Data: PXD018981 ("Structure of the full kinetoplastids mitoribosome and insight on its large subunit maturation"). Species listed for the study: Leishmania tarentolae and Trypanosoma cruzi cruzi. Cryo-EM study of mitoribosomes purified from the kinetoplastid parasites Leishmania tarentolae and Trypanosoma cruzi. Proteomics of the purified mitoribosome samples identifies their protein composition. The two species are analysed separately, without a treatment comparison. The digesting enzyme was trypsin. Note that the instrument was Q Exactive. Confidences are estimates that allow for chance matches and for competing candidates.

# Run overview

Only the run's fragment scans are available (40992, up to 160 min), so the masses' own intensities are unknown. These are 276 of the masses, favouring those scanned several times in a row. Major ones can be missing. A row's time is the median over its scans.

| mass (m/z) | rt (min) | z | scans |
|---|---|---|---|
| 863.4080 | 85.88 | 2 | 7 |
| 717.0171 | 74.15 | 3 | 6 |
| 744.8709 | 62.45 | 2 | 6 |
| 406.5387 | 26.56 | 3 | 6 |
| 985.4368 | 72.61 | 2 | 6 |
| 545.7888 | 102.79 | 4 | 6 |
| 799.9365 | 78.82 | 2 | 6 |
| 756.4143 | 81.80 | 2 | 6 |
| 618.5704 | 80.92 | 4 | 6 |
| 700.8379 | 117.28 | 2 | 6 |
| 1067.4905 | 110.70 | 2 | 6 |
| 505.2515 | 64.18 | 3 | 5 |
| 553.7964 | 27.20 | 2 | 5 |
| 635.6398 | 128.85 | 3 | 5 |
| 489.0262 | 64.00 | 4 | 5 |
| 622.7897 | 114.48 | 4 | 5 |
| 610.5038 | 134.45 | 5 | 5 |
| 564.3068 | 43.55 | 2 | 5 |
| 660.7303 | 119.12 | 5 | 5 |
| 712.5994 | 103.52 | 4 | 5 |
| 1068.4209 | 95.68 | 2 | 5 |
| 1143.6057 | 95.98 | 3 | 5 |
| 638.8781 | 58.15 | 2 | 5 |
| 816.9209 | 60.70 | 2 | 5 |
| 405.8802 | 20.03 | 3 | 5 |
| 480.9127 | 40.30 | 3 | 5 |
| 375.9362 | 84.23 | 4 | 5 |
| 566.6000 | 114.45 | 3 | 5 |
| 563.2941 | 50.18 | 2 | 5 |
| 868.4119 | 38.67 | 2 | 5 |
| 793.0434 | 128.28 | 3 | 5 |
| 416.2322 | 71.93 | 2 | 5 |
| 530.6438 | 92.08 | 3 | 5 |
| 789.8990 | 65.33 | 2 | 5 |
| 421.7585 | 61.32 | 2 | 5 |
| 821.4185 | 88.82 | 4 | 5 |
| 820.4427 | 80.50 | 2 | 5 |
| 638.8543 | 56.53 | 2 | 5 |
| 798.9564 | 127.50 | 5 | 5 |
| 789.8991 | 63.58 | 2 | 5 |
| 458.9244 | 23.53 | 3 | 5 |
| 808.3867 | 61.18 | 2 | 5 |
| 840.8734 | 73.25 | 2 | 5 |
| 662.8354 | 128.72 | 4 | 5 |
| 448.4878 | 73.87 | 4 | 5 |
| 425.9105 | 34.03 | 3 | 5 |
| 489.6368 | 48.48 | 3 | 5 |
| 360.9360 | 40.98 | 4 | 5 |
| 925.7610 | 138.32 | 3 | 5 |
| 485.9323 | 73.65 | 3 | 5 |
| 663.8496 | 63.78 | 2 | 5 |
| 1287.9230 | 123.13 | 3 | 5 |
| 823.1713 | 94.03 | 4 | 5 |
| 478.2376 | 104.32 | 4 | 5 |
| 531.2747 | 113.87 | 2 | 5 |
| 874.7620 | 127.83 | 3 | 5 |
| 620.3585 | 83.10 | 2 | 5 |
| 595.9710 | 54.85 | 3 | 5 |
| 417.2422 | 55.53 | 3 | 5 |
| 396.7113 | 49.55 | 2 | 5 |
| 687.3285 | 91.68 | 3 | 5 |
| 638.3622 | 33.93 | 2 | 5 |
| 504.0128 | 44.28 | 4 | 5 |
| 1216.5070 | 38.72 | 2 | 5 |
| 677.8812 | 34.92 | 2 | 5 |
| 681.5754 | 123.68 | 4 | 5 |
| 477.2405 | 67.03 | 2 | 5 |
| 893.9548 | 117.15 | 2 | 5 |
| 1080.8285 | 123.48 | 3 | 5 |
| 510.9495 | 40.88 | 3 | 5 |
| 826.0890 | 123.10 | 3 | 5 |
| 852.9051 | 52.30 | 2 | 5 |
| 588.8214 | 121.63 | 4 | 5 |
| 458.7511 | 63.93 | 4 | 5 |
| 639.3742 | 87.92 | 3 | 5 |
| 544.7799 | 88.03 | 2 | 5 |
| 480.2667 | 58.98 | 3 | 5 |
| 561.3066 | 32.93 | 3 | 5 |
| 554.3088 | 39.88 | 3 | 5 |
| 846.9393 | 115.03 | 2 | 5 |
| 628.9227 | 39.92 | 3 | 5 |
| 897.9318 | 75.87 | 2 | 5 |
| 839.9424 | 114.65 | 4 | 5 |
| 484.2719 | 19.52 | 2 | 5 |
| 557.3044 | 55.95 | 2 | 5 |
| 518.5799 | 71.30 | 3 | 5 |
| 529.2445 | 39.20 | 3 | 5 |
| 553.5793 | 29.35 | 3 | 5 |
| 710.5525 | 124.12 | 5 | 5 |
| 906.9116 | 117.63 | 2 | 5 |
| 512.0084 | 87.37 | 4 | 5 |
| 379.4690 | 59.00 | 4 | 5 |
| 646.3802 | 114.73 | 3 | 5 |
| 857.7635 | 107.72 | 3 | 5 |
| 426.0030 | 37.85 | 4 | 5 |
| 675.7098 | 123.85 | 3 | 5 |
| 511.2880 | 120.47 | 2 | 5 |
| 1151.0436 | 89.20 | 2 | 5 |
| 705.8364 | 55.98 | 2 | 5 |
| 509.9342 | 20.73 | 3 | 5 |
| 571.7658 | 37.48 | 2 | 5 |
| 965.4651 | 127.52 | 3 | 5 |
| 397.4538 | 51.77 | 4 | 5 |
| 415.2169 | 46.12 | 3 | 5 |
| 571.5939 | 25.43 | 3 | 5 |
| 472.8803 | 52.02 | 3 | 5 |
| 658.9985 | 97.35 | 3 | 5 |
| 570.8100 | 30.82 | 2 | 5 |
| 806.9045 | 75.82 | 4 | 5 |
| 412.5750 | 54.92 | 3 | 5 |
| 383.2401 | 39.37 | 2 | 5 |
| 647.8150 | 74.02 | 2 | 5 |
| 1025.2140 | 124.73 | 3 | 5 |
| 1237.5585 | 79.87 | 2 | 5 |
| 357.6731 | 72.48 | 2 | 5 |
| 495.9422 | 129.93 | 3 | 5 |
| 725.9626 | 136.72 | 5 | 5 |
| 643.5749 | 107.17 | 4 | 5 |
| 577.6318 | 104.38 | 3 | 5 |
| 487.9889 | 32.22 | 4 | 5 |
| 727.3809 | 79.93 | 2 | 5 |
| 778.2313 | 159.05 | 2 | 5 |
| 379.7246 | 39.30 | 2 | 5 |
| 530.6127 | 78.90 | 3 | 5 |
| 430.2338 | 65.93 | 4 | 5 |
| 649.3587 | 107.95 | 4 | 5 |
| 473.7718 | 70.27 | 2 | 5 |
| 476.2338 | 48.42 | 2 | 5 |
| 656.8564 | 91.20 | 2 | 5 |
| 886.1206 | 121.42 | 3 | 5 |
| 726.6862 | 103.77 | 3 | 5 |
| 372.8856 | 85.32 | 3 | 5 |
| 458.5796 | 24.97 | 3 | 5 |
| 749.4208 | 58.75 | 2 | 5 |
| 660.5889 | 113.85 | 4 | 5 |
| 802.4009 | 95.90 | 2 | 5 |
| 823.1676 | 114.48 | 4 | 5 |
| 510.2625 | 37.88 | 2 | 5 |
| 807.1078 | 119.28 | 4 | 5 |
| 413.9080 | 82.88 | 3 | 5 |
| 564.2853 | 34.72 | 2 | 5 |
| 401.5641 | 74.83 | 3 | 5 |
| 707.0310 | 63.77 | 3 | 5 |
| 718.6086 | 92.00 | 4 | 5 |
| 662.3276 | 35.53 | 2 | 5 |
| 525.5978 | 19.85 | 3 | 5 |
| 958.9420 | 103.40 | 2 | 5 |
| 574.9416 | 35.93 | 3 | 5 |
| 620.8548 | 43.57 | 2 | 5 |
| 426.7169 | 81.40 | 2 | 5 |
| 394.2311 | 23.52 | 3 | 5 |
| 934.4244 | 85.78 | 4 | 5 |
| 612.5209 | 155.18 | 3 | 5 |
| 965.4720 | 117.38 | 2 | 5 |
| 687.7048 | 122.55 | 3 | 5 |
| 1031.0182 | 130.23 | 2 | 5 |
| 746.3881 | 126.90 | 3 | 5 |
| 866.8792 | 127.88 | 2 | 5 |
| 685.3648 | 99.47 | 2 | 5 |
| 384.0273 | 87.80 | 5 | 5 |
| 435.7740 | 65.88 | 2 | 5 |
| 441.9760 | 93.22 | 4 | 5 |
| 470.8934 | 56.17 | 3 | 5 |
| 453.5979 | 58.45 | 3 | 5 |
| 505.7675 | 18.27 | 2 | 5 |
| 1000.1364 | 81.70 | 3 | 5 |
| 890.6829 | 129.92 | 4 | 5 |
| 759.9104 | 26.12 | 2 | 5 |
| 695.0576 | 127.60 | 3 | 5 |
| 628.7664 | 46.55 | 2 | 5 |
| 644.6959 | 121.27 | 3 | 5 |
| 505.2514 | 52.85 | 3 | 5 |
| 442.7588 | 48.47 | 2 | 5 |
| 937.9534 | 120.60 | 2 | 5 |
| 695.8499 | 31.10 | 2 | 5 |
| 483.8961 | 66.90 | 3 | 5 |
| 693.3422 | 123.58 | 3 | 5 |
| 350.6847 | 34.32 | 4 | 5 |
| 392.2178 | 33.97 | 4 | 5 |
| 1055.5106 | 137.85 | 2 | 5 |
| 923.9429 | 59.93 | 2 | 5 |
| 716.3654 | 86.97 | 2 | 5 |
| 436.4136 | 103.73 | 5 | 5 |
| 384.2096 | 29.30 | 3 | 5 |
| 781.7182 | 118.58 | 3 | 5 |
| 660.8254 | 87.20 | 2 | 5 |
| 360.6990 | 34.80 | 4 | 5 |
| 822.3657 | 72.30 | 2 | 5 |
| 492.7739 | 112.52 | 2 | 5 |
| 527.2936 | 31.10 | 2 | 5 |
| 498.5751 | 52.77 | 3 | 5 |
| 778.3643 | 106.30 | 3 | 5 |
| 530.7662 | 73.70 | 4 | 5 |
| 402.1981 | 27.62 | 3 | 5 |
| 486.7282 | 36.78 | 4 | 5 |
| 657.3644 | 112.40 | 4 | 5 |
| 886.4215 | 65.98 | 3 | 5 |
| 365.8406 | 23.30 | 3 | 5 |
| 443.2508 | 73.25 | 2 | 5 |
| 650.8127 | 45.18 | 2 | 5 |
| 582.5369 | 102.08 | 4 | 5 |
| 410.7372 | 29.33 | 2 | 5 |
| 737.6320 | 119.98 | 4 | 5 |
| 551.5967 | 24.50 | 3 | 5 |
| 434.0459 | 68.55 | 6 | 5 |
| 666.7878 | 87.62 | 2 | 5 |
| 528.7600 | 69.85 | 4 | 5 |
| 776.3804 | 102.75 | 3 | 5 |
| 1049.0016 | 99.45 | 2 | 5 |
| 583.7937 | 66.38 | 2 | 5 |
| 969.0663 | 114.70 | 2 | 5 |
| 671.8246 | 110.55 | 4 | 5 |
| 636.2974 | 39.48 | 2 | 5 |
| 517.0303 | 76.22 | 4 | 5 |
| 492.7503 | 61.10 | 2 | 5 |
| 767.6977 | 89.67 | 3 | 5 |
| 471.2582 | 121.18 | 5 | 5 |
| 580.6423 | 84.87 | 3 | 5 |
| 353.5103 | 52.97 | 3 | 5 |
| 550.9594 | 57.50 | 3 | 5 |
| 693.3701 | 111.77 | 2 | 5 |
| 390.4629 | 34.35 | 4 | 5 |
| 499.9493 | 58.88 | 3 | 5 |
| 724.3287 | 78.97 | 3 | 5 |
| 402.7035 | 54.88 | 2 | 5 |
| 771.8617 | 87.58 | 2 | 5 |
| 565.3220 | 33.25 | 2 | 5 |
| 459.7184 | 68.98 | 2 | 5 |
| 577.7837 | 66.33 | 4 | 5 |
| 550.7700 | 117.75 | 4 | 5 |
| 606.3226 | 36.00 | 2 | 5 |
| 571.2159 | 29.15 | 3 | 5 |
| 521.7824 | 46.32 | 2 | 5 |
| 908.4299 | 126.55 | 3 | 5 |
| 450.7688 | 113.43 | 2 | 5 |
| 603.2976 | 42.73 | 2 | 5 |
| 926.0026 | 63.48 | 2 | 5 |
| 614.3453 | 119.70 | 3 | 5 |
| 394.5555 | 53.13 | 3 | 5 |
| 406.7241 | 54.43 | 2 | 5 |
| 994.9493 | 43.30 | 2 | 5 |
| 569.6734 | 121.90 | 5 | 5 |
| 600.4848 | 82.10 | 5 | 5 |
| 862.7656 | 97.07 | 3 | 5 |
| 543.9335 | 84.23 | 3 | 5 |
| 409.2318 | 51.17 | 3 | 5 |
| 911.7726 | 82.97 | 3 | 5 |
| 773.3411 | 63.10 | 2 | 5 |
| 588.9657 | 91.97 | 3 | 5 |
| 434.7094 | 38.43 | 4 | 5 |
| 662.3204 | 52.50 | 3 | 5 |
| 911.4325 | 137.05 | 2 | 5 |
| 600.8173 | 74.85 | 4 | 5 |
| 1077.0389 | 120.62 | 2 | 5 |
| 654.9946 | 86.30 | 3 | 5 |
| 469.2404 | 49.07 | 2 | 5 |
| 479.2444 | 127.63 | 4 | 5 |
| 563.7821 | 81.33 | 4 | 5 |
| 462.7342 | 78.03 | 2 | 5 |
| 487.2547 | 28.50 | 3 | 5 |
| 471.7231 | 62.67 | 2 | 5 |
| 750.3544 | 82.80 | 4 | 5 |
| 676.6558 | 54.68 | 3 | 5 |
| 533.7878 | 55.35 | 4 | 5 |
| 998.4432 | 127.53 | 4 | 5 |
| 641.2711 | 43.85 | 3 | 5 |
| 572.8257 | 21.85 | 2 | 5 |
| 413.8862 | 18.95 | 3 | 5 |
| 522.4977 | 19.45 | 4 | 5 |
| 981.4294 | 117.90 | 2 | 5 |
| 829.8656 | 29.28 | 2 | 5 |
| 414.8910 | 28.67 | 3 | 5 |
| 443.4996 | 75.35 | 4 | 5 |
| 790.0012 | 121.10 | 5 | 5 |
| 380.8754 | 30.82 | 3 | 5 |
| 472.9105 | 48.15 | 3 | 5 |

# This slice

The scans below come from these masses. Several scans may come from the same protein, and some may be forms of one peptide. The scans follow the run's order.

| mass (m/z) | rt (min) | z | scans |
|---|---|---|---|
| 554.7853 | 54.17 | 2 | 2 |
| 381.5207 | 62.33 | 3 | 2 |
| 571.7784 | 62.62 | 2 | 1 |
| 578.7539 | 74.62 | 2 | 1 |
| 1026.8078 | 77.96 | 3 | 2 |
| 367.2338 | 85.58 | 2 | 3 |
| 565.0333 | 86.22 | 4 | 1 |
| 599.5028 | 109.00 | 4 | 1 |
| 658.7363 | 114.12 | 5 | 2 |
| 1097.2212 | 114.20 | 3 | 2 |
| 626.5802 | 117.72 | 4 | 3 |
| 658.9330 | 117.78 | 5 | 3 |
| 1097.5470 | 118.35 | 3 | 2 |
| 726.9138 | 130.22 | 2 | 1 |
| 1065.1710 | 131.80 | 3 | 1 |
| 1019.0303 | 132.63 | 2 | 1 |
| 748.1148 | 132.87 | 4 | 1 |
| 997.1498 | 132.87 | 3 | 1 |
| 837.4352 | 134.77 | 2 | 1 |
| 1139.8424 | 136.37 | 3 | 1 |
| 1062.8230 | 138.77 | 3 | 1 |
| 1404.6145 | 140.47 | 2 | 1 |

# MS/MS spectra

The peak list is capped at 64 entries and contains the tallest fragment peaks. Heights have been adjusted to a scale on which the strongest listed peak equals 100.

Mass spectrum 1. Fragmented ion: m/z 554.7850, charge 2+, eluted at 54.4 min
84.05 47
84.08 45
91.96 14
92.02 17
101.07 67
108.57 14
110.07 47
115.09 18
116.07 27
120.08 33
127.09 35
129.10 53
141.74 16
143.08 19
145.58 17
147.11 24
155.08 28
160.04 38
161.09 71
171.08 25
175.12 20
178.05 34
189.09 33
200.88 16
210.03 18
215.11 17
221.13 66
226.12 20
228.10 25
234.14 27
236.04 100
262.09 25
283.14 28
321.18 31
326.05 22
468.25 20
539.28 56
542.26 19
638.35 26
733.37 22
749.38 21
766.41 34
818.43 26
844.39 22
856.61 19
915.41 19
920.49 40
Fragment annotation: 84.05: immonium Q-NH3, 84.08: immonium K-NH3, 101.07: immonium Q, 120.08: immonium F, 129.10: y1-H2O, 147.11: y1, 161.09: a2, 171.08: b2-H2O, 189.09: b2, 228.10: b3-H2O, 234.14: y2, 283.14: int GPQ, 321.18: y3, 468.25: y4, 539.28: y5, 638.35: y6, 749.38: y7-NH3, 766.41: y7, 920.49: y9
Hits:
1) TSGPQVAFSSK	high

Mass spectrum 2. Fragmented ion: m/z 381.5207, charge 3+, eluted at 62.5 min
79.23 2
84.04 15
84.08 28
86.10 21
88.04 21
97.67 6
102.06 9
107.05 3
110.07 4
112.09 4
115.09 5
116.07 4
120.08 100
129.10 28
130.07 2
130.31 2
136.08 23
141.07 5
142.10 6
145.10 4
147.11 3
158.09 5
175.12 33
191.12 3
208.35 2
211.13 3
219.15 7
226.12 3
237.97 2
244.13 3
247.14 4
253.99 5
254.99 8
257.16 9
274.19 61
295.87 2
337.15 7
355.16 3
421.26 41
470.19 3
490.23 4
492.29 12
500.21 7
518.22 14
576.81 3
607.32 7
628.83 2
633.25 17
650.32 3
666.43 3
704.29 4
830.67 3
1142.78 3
Fragment annotation: 84.04: immonium E-H2O, 84.08: immonium K-NH3, 88.04: immonium D, 102.06: a1, 112.09: immonium R-NH3, 120.08: immonium F, 136.08: immonium Y, 158.09: y1-NH3, 175.12: y1, 211.13: y3 2+, 219.15: int FV-CO, 244.13: int DK, 247.14: int FV, 257.16: y2-NH3, 274.19: y2, 355.16: b3-H2O, 421.26: y3, 492.29: y4, 518.22: b4-H2O, 607.32: y5, 633.25: b5-H2O, 704.29: b6-H2O
Hits:
1) EDKYDAFVR	high

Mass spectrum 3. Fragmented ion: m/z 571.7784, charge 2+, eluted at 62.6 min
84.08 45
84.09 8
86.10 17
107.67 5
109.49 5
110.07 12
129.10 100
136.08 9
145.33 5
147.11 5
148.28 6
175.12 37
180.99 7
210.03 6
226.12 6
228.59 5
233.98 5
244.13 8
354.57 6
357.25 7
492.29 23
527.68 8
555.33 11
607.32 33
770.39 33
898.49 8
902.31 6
Same neutral mass as scan 2, in a different charge state and at about the same time. The peaks in common include that scan's y1, y4 and y5.
Fragment annotation: 84.08: immonium K-NH3, 136.08: immonium Y, 175.12: y1, 492.29: y4, 607.32: y5, 770.39: y6, 898.49: y7
Hits:
1) EDKYDAFVR	high

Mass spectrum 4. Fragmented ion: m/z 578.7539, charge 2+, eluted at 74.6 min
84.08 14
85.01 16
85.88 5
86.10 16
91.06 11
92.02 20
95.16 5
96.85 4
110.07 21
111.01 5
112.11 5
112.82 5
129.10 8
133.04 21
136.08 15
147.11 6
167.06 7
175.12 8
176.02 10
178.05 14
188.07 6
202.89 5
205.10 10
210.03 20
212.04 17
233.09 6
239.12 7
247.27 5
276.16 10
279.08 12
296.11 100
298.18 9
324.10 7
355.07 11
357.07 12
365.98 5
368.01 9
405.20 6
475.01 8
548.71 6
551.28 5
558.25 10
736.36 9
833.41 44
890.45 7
Fragment annotation: 84.08: immonium K-NH3, 86.10: immonium L/I, 129.10: y1-H2O, 133.04: a1, 136.08: immonium Y, 147.11: y1, 276.16: y2, 296.11: a2, 298.18: int PSL, 324.10: b2, 405.20: y3, 736.36: y6, 833.41: y7
Hits:
1) C[+57.0215]YPSLMEEK	high

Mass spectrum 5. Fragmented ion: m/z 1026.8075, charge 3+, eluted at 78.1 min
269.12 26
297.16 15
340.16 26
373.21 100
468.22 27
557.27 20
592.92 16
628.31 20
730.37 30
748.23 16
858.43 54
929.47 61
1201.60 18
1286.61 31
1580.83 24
Fragment annotation: 340.16: b5-H2O, 373.21: y3, 468.22: b7-H2O, 557.27: b8, 628.31: b9, 730.37: y7, 858.43: y9, 929.47: y10, 1286.61: y13
Hits:
1) GAAASAGAAQGAGKESEQSYGNWAGAGATQPEK	low

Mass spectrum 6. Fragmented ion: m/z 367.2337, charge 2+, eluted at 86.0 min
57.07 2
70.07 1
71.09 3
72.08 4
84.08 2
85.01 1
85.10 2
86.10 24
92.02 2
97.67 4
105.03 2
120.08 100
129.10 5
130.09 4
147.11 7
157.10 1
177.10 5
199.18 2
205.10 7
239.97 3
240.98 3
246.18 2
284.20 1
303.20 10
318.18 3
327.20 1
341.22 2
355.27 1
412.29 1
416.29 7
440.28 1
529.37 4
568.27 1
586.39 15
Fragment annotation: 72.08: immonium V, 84.08: immonium K-NH3, 86.10: immonium L/I, 120.08: immonium F, 129.10: y1-H2O, 130.09: y1-NH3, 147.11: y1, 157.10: int GV, 177.10: a2, 205.10: b2, 246.18: y2, 284.20: int GLI, 303.20: y3, 318.18: b3, 341.22: int GLIG, 416.29: y4, 529.37: y5, 586.39: y6
Hits:
1) FGLIGVK	high

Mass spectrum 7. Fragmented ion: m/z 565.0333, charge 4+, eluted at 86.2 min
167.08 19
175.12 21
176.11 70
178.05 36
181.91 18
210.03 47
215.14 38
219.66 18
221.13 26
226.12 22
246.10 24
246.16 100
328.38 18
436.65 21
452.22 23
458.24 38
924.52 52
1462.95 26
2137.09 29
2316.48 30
Fragment annotation: no assignments
Hits: no reliable match

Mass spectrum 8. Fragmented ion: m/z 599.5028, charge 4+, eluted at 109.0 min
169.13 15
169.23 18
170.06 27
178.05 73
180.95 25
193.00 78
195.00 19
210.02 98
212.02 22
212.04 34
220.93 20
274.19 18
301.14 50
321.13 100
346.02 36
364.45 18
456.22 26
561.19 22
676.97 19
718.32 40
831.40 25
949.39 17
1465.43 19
Fragment annotation: 456.22: y4, 718.32: y6, 831.40: y7
Hits:
1) DRDMYHC[+57.0215]YYPYLFDHGDK	low

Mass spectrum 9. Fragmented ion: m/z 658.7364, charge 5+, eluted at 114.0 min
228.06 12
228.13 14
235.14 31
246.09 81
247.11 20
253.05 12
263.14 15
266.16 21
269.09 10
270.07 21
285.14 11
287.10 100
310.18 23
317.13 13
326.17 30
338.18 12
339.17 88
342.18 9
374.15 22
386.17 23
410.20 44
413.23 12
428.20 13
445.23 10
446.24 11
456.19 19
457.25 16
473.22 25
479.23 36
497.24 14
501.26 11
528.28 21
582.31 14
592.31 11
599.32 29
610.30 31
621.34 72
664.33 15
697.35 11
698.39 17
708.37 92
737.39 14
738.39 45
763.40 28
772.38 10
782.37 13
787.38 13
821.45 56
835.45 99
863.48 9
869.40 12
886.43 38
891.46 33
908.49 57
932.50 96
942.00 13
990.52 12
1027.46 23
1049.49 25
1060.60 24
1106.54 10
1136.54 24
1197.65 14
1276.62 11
Fragment annotation: 228.13: int VGA, 269.09: b3-H2O, 270.07: b3-NH3, 287.10: b3, 310.18: y2, 317.13: int AMN, 326.17: int PVE, 374.15: int GAMN, 386.17: b4, 413.23: int FHK, 457.25: y3, 528.28: y4, 599.32: y5, 610.30: int PVEFH, 698.39: y6, 737.39: y12 2+, 738.39: int PVEFHK, 835.45: y7, 869.40: b9-NH3, 886.43: b9, 932.50: y8, 942.00: y16 2+, 1049.49: b10, 1060.60: y9, 1106.54: b21-H2O 2+, 1197.65: y10, 1276.62: b13
Hits:
1) NGDVGTDKVYVGAMNVPVEFHKPHVAAFYK	high

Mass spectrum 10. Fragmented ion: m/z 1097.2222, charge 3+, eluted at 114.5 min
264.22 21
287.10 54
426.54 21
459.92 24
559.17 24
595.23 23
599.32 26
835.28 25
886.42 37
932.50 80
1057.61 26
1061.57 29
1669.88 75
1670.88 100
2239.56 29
Same neutral mass as scan 9, in a different charge state. The peaks in common include that scan's b3, b9, y5 and y8.
Fragment annotation: 287.10: b3, 599.32: y5, 886.42: b9, 932.50: y8, 1669.88: y14, 1670.88: y14 iso1
Hits:
1) NGDVGTDKVYVGAMNVPVEFHKPHVAAFYK	low

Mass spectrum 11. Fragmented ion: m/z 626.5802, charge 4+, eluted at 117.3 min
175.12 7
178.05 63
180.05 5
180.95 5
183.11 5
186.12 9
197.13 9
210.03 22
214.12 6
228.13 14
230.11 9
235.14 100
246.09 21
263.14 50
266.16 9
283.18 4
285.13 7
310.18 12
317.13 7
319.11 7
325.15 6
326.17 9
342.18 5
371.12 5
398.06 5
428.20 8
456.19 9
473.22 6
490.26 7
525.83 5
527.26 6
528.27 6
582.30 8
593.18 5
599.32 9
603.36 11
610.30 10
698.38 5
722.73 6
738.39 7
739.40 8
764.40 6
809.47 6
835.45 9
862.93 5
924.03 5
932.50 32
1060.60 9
Relative to scan 9, the neutral mass is about 786.35 Da lighter. Shared peaks include scan 9's y2, y4, y5, y6, y7, y8 and y9. Shifted by that mass: that scan's b10 to 263.14 (b2 here), b13 to 490.26 (b5 here).
Fragment annotation: 186.12: int NV-CO, 197.13: int VP, 214.12: int NV, 228.13: int VGA, 235.14: a2, 246.09: int MN, 263.14: b2, 266.16: int HK, 285.13: int FH, 310.18: y2, 317.13: int AMN, 326.17: int PVE, 490.26: b5, 528.27: y4, 599.32: y5, 610.30: int PVEFH, 698.38: y6, 738.39: int PVEFHK, 835.45: y7, 932.50: y8, 1060.60: y9
Hits:
1) VYVGAMNVPVEFHKPHVAAFYK	fairly high

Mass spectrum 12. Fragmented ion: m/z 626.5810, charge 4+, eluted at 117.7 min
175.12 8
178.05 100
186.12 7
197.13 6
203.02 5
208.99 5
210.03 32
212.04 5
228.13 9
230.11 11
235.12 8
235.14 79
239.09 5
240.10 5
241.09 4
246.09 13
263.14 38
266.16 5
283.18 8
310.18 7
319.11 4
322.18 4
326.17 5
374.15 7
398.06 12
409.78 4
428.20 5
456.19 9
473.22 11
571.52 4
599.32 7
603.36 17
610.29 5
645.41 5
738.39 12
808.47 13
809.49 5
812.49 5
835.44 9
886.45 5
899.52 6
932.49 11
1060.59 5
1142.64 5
The same precursor as scan 11 and at about the same time. Recurring here: scan 11's b2, y2, y5, y7, y8 and y9.
Fragment annotation: 228.13: int VGA, 235.14: a2, 263.14: b2, 310.18: y2, 326.17: int PVE, 374.15: int GAMN, 599.32: y5, 610.29: int PVEFH, 738.39: int PVEFHK, 835.44: y7, 932.49: y8, 1060.59: y9
Hits:
1) VYVGAMNVPVEFHKPHVAAFYK	fairly high

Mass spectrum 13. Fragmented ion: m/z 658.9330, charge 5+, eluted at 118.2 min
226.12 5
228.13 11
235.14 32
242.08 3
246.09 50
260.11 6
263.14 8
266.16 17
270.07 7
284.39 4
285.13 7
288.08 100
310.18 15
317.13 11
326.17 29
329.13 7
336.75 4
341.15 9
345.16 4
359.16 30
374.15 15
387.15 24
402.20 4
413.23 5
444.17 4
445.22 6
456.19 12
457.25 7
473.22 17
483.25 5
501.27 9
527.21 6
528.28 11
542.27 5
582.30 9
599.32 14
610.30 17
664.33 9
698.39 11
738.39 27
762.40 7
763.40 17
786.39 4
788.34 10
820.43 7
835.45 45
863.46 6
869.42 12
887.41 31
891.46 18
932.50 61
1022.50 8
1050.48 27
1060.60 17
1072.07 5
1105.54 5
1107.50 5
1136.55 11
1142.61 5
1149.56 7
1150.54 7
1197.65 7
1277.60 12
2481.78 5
Relative to scan 9, this peptide measures about 0.98 Da heavier. Recurring here: scan 9's y3, y4, y5, y6, y7, y8, y9 and y10. Moved by the same mass: scan 9's b3 to 288.08, b4 to 387.15, b9 to 887.41, b10 to 1050.48, b13 to 1277.60.
Fragment annotation: 228.13: int VGA, 235.14: int VY-CO, 246.09: int MN, 260.11: int GAM, 263.14: int VY, 266.16: int HK, 270.07: b3-H2O, 285.13: int FH, 288.08: b3, 310.18: y2, 317.13: int AMN, 326.17: int PVE, 345.16: int MNV, 359.16: a4, 374.15: int GAMN, 387.15: b4, 402.20: int GTDK, 413.23: int FHK, 444.17: b5, 457.25: y3, 527.21: b6-H2O, 528.28: y4, 542.27: int EFHK, 599.32: y5, 610.30: int PVEFH, 698.39: y6, 738.39: int PVEFHK, 788.34: b8, 835.45: y7, 887.41: b9, 932.50: y8, 1050.48: b10, 1060.60: y9, 1197.65: y10, 1277.60: b13
Hits:
1) N[+0.9840]GDVGTDKVYVGAMNVPVEFHKPHVAAFYK	high

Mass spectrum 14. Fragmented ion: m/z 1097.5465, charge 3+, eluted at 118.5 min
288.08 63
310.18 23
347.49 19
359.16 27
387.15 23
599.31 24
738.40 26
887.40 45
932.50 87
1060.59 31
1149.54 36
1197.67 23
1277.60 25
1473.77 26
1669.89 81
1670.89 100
The same neutral mass as scan 13, at another charge and at about the same time. The peaks in common include that scan's b4, b9, b13, y2, y5, y8, y9 and y10.
Fragment annotation: 288.08: b3, 310.18: y2, 359.16: a4, 387.15: b4, 599.31: y5, 887.40: b9, 932.50: y8, 1060.59: y9, 1149.54: b11, 1197.67: y10, 1277.60: b13, 1473.77: y12, 1669.89: y14, 1670.89: y14 iso1
Hits:
1) N[+0.9840]GDVGTDKVYVGAMNVPVEFHKPHVAAFYK	fairly high

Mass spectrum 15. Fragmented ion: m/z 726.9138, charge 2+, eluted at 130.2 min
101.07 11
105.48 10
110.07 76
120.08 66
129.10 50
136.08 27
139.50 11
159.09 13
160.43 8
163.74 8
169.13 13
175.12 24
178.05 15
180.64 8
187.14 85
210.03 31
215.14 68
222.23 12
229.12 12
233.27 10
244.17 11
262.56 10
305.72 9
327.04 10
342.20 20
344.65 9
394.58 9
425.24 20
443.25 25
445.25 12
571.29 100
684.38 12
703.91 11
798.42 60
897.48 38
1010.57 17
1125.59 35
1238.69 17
Fragment annotation: 101.07: immonium Q, 175.12: y1, 187.14: a2, 215.14: b2, 229.12: int LD, 342.20: int LLD, 425.24: b4-H2O, 443.25: b4, 571.29: y5, 684.38: y6, 798.42: y7, 897.48: y8, 1010.57: y9, 1125.59: y10, 1238.69: y11
Hits:
1) TLLDLVNIPNQGR	high

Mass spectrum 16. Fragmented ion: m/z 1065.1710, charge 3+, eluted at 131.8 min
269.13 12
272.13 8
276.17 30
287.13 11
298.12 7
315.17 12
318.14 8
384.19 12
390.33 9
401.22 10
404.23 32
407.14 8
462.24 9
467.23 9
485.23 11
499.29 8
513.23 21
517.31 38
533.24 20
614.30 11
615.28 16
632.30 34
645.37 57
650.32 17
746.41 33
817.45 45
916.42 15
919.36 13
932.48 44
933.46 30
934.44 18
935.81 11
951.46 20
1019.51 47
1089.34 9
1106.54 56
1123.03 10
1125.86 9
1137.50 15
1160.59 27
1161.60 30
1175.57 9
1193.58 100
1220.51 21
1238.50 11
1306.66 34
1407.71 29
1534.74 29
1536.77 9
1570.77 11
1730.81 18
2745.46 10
Fragment annotation: 269.13: int ANT-H2O, 276.17: y2, 287.13: int ANT, 315.17: b3, 384.19: b4-H2O, 404.23: y3, 485.23: b5-H2O, 513.23: int PANTE, 517.31: y4, 632.30: b6-H2O, 645.37: y6, 650.32: b6, 746.41: y7, 817.45: y8, 932.48: y9, 933.46: b9-H2O, 934.44: b9-NH3, 951.46: b9, 1019.51: y10, 1106.54: y11, 1175.57: y12-H2O, 1193.58: y12, 1306.66: y13, 1407.71: y14, 1570.77: y15, 1730.81: y16
Hits:
1) VNTSTFPGFPANTEC[+57.0215]YTLSSSDATGALQTR	fairly high

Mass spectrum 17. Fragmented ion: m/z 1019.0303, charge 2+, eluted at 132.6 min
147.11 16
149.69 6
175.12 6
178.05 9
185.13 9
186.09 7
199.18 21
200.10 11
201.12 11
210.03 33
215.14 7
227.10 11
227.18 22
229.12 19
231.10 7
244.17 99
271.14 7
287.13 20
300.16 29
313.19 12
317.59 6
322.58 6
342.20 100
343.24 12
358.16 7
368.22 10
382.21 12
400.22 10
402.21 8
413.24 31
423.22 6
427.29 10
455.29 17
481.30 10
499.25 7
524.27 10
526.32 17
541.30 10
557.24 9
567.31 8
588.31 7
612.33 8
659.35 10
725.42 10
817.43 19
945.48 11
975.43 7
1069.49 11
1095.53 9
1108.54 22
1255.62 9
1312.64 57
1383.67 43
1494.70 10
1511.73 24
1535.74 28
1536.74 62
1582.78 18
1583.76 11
Fragment annotation: 147.11: y1, 185.13: int LA, 186.09: int QG, 199.18: a2, 200.10: int AQ, 201.12: int LD-CO, 227.18: b2, 229.12: int LD, 244.17: y2, 271.14: int AQA, 287.13: int QGT, 300.16: int DLA, 313.19: int LAQ, 342.20: b3, 343.24: y3, 413.24: int LDLA, 427.29: a4, 455.29: b4, 526.32: b5, 588.31: y5, 659.35: y6, 725.42: b7, 817.43: y8, 945.48: y9, 1108.54: y10, 1255.62: y11, 1312.64: y12, 1383.67: y13, 1494.70: y14-NH3, 1511.73: y14, 1582.78: y15
Hits:
1) LLDLAQAGFYQGTANMVPK	high

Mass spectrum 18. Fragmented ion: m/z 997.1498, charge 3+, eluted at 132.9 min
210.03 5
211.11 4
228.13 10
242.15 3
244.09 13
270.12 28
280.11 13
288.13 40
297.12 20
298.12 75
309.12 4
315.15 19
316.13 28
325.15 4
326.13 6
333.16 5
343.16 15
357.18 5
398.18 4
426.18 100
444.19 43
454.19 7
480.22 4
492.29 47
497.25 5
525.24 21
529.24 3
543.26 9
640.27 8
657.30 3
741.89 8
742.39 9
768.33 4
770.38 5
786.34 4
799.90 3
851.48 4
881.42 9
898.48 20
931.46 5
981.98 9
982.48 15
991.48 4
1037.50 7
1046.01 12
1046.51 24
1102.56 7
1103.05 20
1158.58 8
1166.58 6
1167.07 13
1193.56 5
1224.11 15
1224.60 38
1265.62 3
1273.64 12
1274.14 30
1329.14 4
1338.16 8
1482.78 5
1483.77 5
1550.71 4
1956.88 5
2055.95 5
Relative to scan 3, the neutral mass is about 1846.89 Da heavier. The peaks in common include scan 3's y4, y6 and y7.
Fragment annotation: 228.13: int QV, 242.15: int QL, 244.09: int DQ, 288.13: a2, 298.12: b2-H2O, 315.15: int WQ, 316.13: b2, 343.16: int QVD, 357.18: int DQL, 426.18: b3-H2O, 444.19: b3, 492.29: y4, 525.24: b4-H2O, 529.24: int WQVD, 543.26: b4, 640.27: b5-H2O, 741.89: y12 2+, 742.39: y12 2+ iso1, 768.33: b6-H2O, 770.38: y6, 786.34: b6, 881.42: b7-H2O, 898.48: y7, 931.46: y15 2+, 981.98: y16 2+, 982.48: y16 2+ iso1, 1037.50: y17-NH3 2+, 1046.01: y17 2+, 1046.51: y17 2+ iso1, 1102.56: y18 2+, 1166.58: y19 2+, 1167.07: y19 2+ iso1, 1329.14: y22-NH3 2+, 1482.78: y12, 1483.77: y12 iso1
Hits:
1) EWQVDQLQTTYDAIREDKYDAFVR	high

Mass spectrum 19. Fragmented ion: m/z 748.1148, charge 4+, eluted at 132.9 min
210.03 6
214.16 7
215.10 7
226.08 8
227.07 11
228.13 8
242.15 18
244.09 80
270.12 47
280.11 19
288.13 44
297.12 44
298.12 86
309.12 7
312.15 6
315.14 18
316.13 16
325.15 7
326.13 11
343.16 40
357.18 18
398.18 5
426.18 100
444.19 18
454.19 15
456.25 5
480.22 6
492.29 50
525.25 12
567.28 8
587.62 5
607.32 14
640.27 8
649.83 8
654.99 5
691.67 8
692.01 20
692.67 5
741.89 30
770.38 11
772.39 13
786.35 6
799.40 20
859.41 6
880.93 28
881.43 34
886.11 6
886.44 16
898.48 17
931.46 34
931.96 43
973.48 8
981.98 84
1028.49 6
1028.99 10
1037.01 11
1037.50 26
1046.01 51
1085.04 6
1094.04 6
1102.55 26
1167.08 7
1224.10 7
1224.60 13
The same neutral mass as scan 18, at another charge and at about the same time. The peaks in common include scan 18's y4, y6, y7, y12 2+, y15 2+, y16 2+, y17 2+ and y18 2+.
Fragment annotation: 214.16: int QL-CO, 215.10: int VD, 228.13: int QV, 242.15: int QL, 244.09: int DQ, 288.13: a2, 298.12: b2-H2O, 315.14: int WQ, 316.13: b2, 343.16: int QVD, 357.18: int DQL, 426.18: b3-H2O, 444.19: b3, 456.25: int VDQL, 492.29: y4, 525.25: b4-H2O, 587.62: y14 3+, 607.32: y5, 640.27: b5-H2O, 649.83: y10 2+, 654.99: y16 3+, 741.89: y12 2+, 770.38: y6, 786.35: b6, 799.40: y13 2+, 880.93: y14 2+, 881.43: y14 2+ iso1, 898.48: y7, 931.46: y15 2+, 931.96: y15 2+ iso1, 973.48: y16-NH3 2+, 981.98: y16 2+, 1037.01: y17-H2O 2+, 1037.50: y17-NH3 2+, 1046.01: y17 2+, 1094.04: y18-NH3 2+, 1102.55: y18 2+, 1224.10: y20 2+, 1224.60: y20 2+ iso1
Hits:
1) EWQVDQLQTTYDAIREDKYDAFVR	high

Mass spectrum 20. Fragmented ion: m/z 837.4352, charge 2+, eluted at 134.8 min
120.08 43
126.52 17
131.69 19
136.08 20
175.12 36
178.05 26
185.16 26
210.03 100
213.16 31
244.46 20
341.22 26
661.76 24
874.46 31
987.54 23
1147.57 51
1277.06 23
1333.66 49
Fragment annotation: 175.12: y1, 185.16: a2, 213.16: b2, 341.22: b3, 874.46: y7, 987.54: y8, 1147.57: y9, 1333.66: y10
Hits:
1) VLQWC[+57.0215]LLNMNNLR	high

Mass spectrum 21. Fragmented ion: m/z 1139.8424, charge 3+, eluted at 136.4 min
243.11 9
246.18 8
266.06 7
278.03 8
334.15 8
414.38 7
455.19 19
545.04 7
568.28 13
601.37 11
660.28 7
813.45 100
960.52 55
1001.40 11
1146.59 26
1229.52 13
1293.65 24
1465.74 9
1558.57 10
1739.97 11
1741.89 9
Fragment annotation: 243.11: int NQ, 246.18: y2, 455.19: int PDNQ, 568.28: int PDNQI, 601.37: y5, 813.45: y7, 960.52: y8, 1001.40: b8, 1146.59: y9, 1229.52: b10, 1293.65: y10, 1465.74: y12
Hits:
1) AFTC[+57.0215]KDYDDLGNQFDC[+57.0215]TAFWFPDNQIVK isolated at M+2	fairly high

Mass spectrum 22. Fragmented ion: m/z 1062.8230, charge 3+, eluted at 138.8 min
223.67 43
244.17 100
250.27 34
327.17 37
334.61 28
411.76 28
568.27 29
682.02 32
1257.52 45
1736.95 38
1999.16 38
Fragment annotation: 244.17: y2, 327.17: int PQT, 568.27: b7, 1257.52: b14
Hits:
1) AGAEPAADDDTGVSPQTFEDGSFFFGNVLPK	low

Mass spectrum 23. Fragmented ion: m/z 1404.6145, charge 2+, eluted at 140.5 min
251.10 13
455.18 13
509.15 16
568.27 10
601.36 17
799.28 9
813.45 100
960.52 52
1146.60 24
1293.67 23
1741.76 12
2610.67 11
Fragment annotation: 251.10: a2, 509.15: b4, 601.36: y5, 813.45: y7, 960.52: y8, 1146.60: y9, 1293.67: y10
Hits:
1) DYDDLGNQFDC[+57.0215]TAFWFPDNQIVK	fairly high

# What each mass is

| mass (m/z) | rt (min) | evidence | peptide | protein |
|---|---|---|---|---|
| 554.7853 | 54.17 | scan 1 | TSGPQVAFSSK | RESC1/2 CYTH-like domain-containing protein (A0A640KGE7) |
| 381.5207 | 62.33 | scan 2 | EDKYDAFVR | Large ribosomal subunit protein uL3m (A0A640KS05) |
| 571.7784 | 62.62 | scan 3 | EDKYDAFVR | Large ribosomal subunit protein uL3m (A0A640KS05) |
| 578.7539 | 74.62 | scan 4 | C[+57.0215]YPSLMEEK | Large ribosomal subunit protein uL3m (A0A640KS05) |
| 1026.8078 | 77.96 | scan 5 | GAAASAGAAQGAGKESEQSYGNWAGAGATQPEK (uncertain) | RESC1/2 CYTH-like domain-containing protein (A0A640KGE7), if the peptide is right |
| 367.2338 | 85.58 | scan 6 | FGLIGVK | Large ribosomal subunit protein uL3m (A0A640KS05) |
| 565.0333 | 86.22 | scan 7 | unknown | - |
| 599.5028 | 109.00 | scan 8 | DRDMYHC[+57.0215]YYPYLFDHGDK (uncertain) | Large ribosomal subunit protein uL3m (A0A640KS05), if the peptide is right |
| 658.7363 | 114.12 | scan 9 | NGDVGTDKVYVGAMNVPVEFHKPHVAAFYK | Large ribosomal subunit protein uL3m (A0A640KS05) |
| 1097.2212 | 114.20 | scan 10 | NGDVGTDKVYVGAMNVPVEFHKPHVAAFYK (uncertain) | Large ribosomal subunit protein uL3m (A0A640KS05), if the peptide is right |
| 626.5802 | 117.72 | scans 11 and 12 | VYVGAMNVPVEFHKPHVAAFYK | Large ribosomal subunit protein uL3m (A0A640KS05) |
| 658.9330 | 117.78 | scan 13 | N[+0.9840]GDVGTDKVYVGAMNVPVEFHKPHVAAFYK | Large ribosomal subunit protein uL3m (A0A640KS05) |
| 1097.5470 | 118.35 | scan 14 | N[+0.9840]GDVGTDKVYVGAMNVPVEFHKPHVAAFYK | Large ribosomal subunit protein uL3m (A0A640KS05) |
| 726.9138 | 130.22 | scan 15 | TLLDLVNIPNQGR | Tetrapyrrole methylase domain-containing protein (A0A640KTB4) |
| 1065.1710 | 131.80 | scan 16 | VNTSTFPGFPANTEC[+57.0215]YTLSSSDATGALQTR | RESC1/2 CYTH-like domain-containing protein (A0A640KGE7) |
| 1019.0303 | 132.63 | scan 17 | LLDLAQAGFYQGTANMVPK | RESC1/2 CYTH-like domain-containing protein (A0A640KGE7) |
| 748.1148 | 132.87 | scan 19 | EWQVDQLQTTYDAIREDKYDAFVR | Large ribosomal subunit protein uL3m (A0A640KS05) |
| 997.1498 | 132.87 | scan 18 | EWQVDQLQTTYDAIREDKYDAFVR | Large ribosomal subunit protein uL3m (A0A640KS05) |
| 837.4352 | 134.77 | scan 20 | VLQWC[+57.0215]LLNMNNLR | RESC1/2 CYTH-like domain-containing protein (A0A640KGE7) |
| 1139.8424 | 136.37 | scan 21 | AFTC[+57.0215]KDYDDLGNQFDC[+57.0215]TAFWFPDNQIVK isolated at M+2 | Large ribosomal subunit protein uL3m (A0A640KS05) |
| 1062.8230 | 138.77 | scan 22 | AGAEPAADDDTGVSPQTFEDGSFFFGNVLPK (uncertain) | Tetrapyrrole methylase domain-containing protein (A0A640KTB4), if the peptide is right |
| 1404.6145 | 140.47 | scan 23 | DYDDLGNQFDC[+57.0215]TAFWFPDNQIVK | Large ribosomal subunit protein uL3m (A0A640KS05) |

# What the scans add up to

- Scans 1, 16, 17 and 20: 4 peptides of RESC1/2 CYTH-like domain-containing protein (LtaPh_2206300, A0A640KGE7). These scans cover residues 60-70, 167-185, 203-232 and 236-248 of its 512 residues. Scan 5 may belong here too.
- Scans 2, 3, 4, 6, 9, 11, 12, 13, 14, 18, 19, 21 and 23: 8 peptides of Large ribosomal subunit protein uL3m (LtaPh_2900300, A0A640KS05). These scans cover residues 37-45, 76-99, 131-165 and 170-199 of its 467 residues. Scans 8 and 10 may belong here too.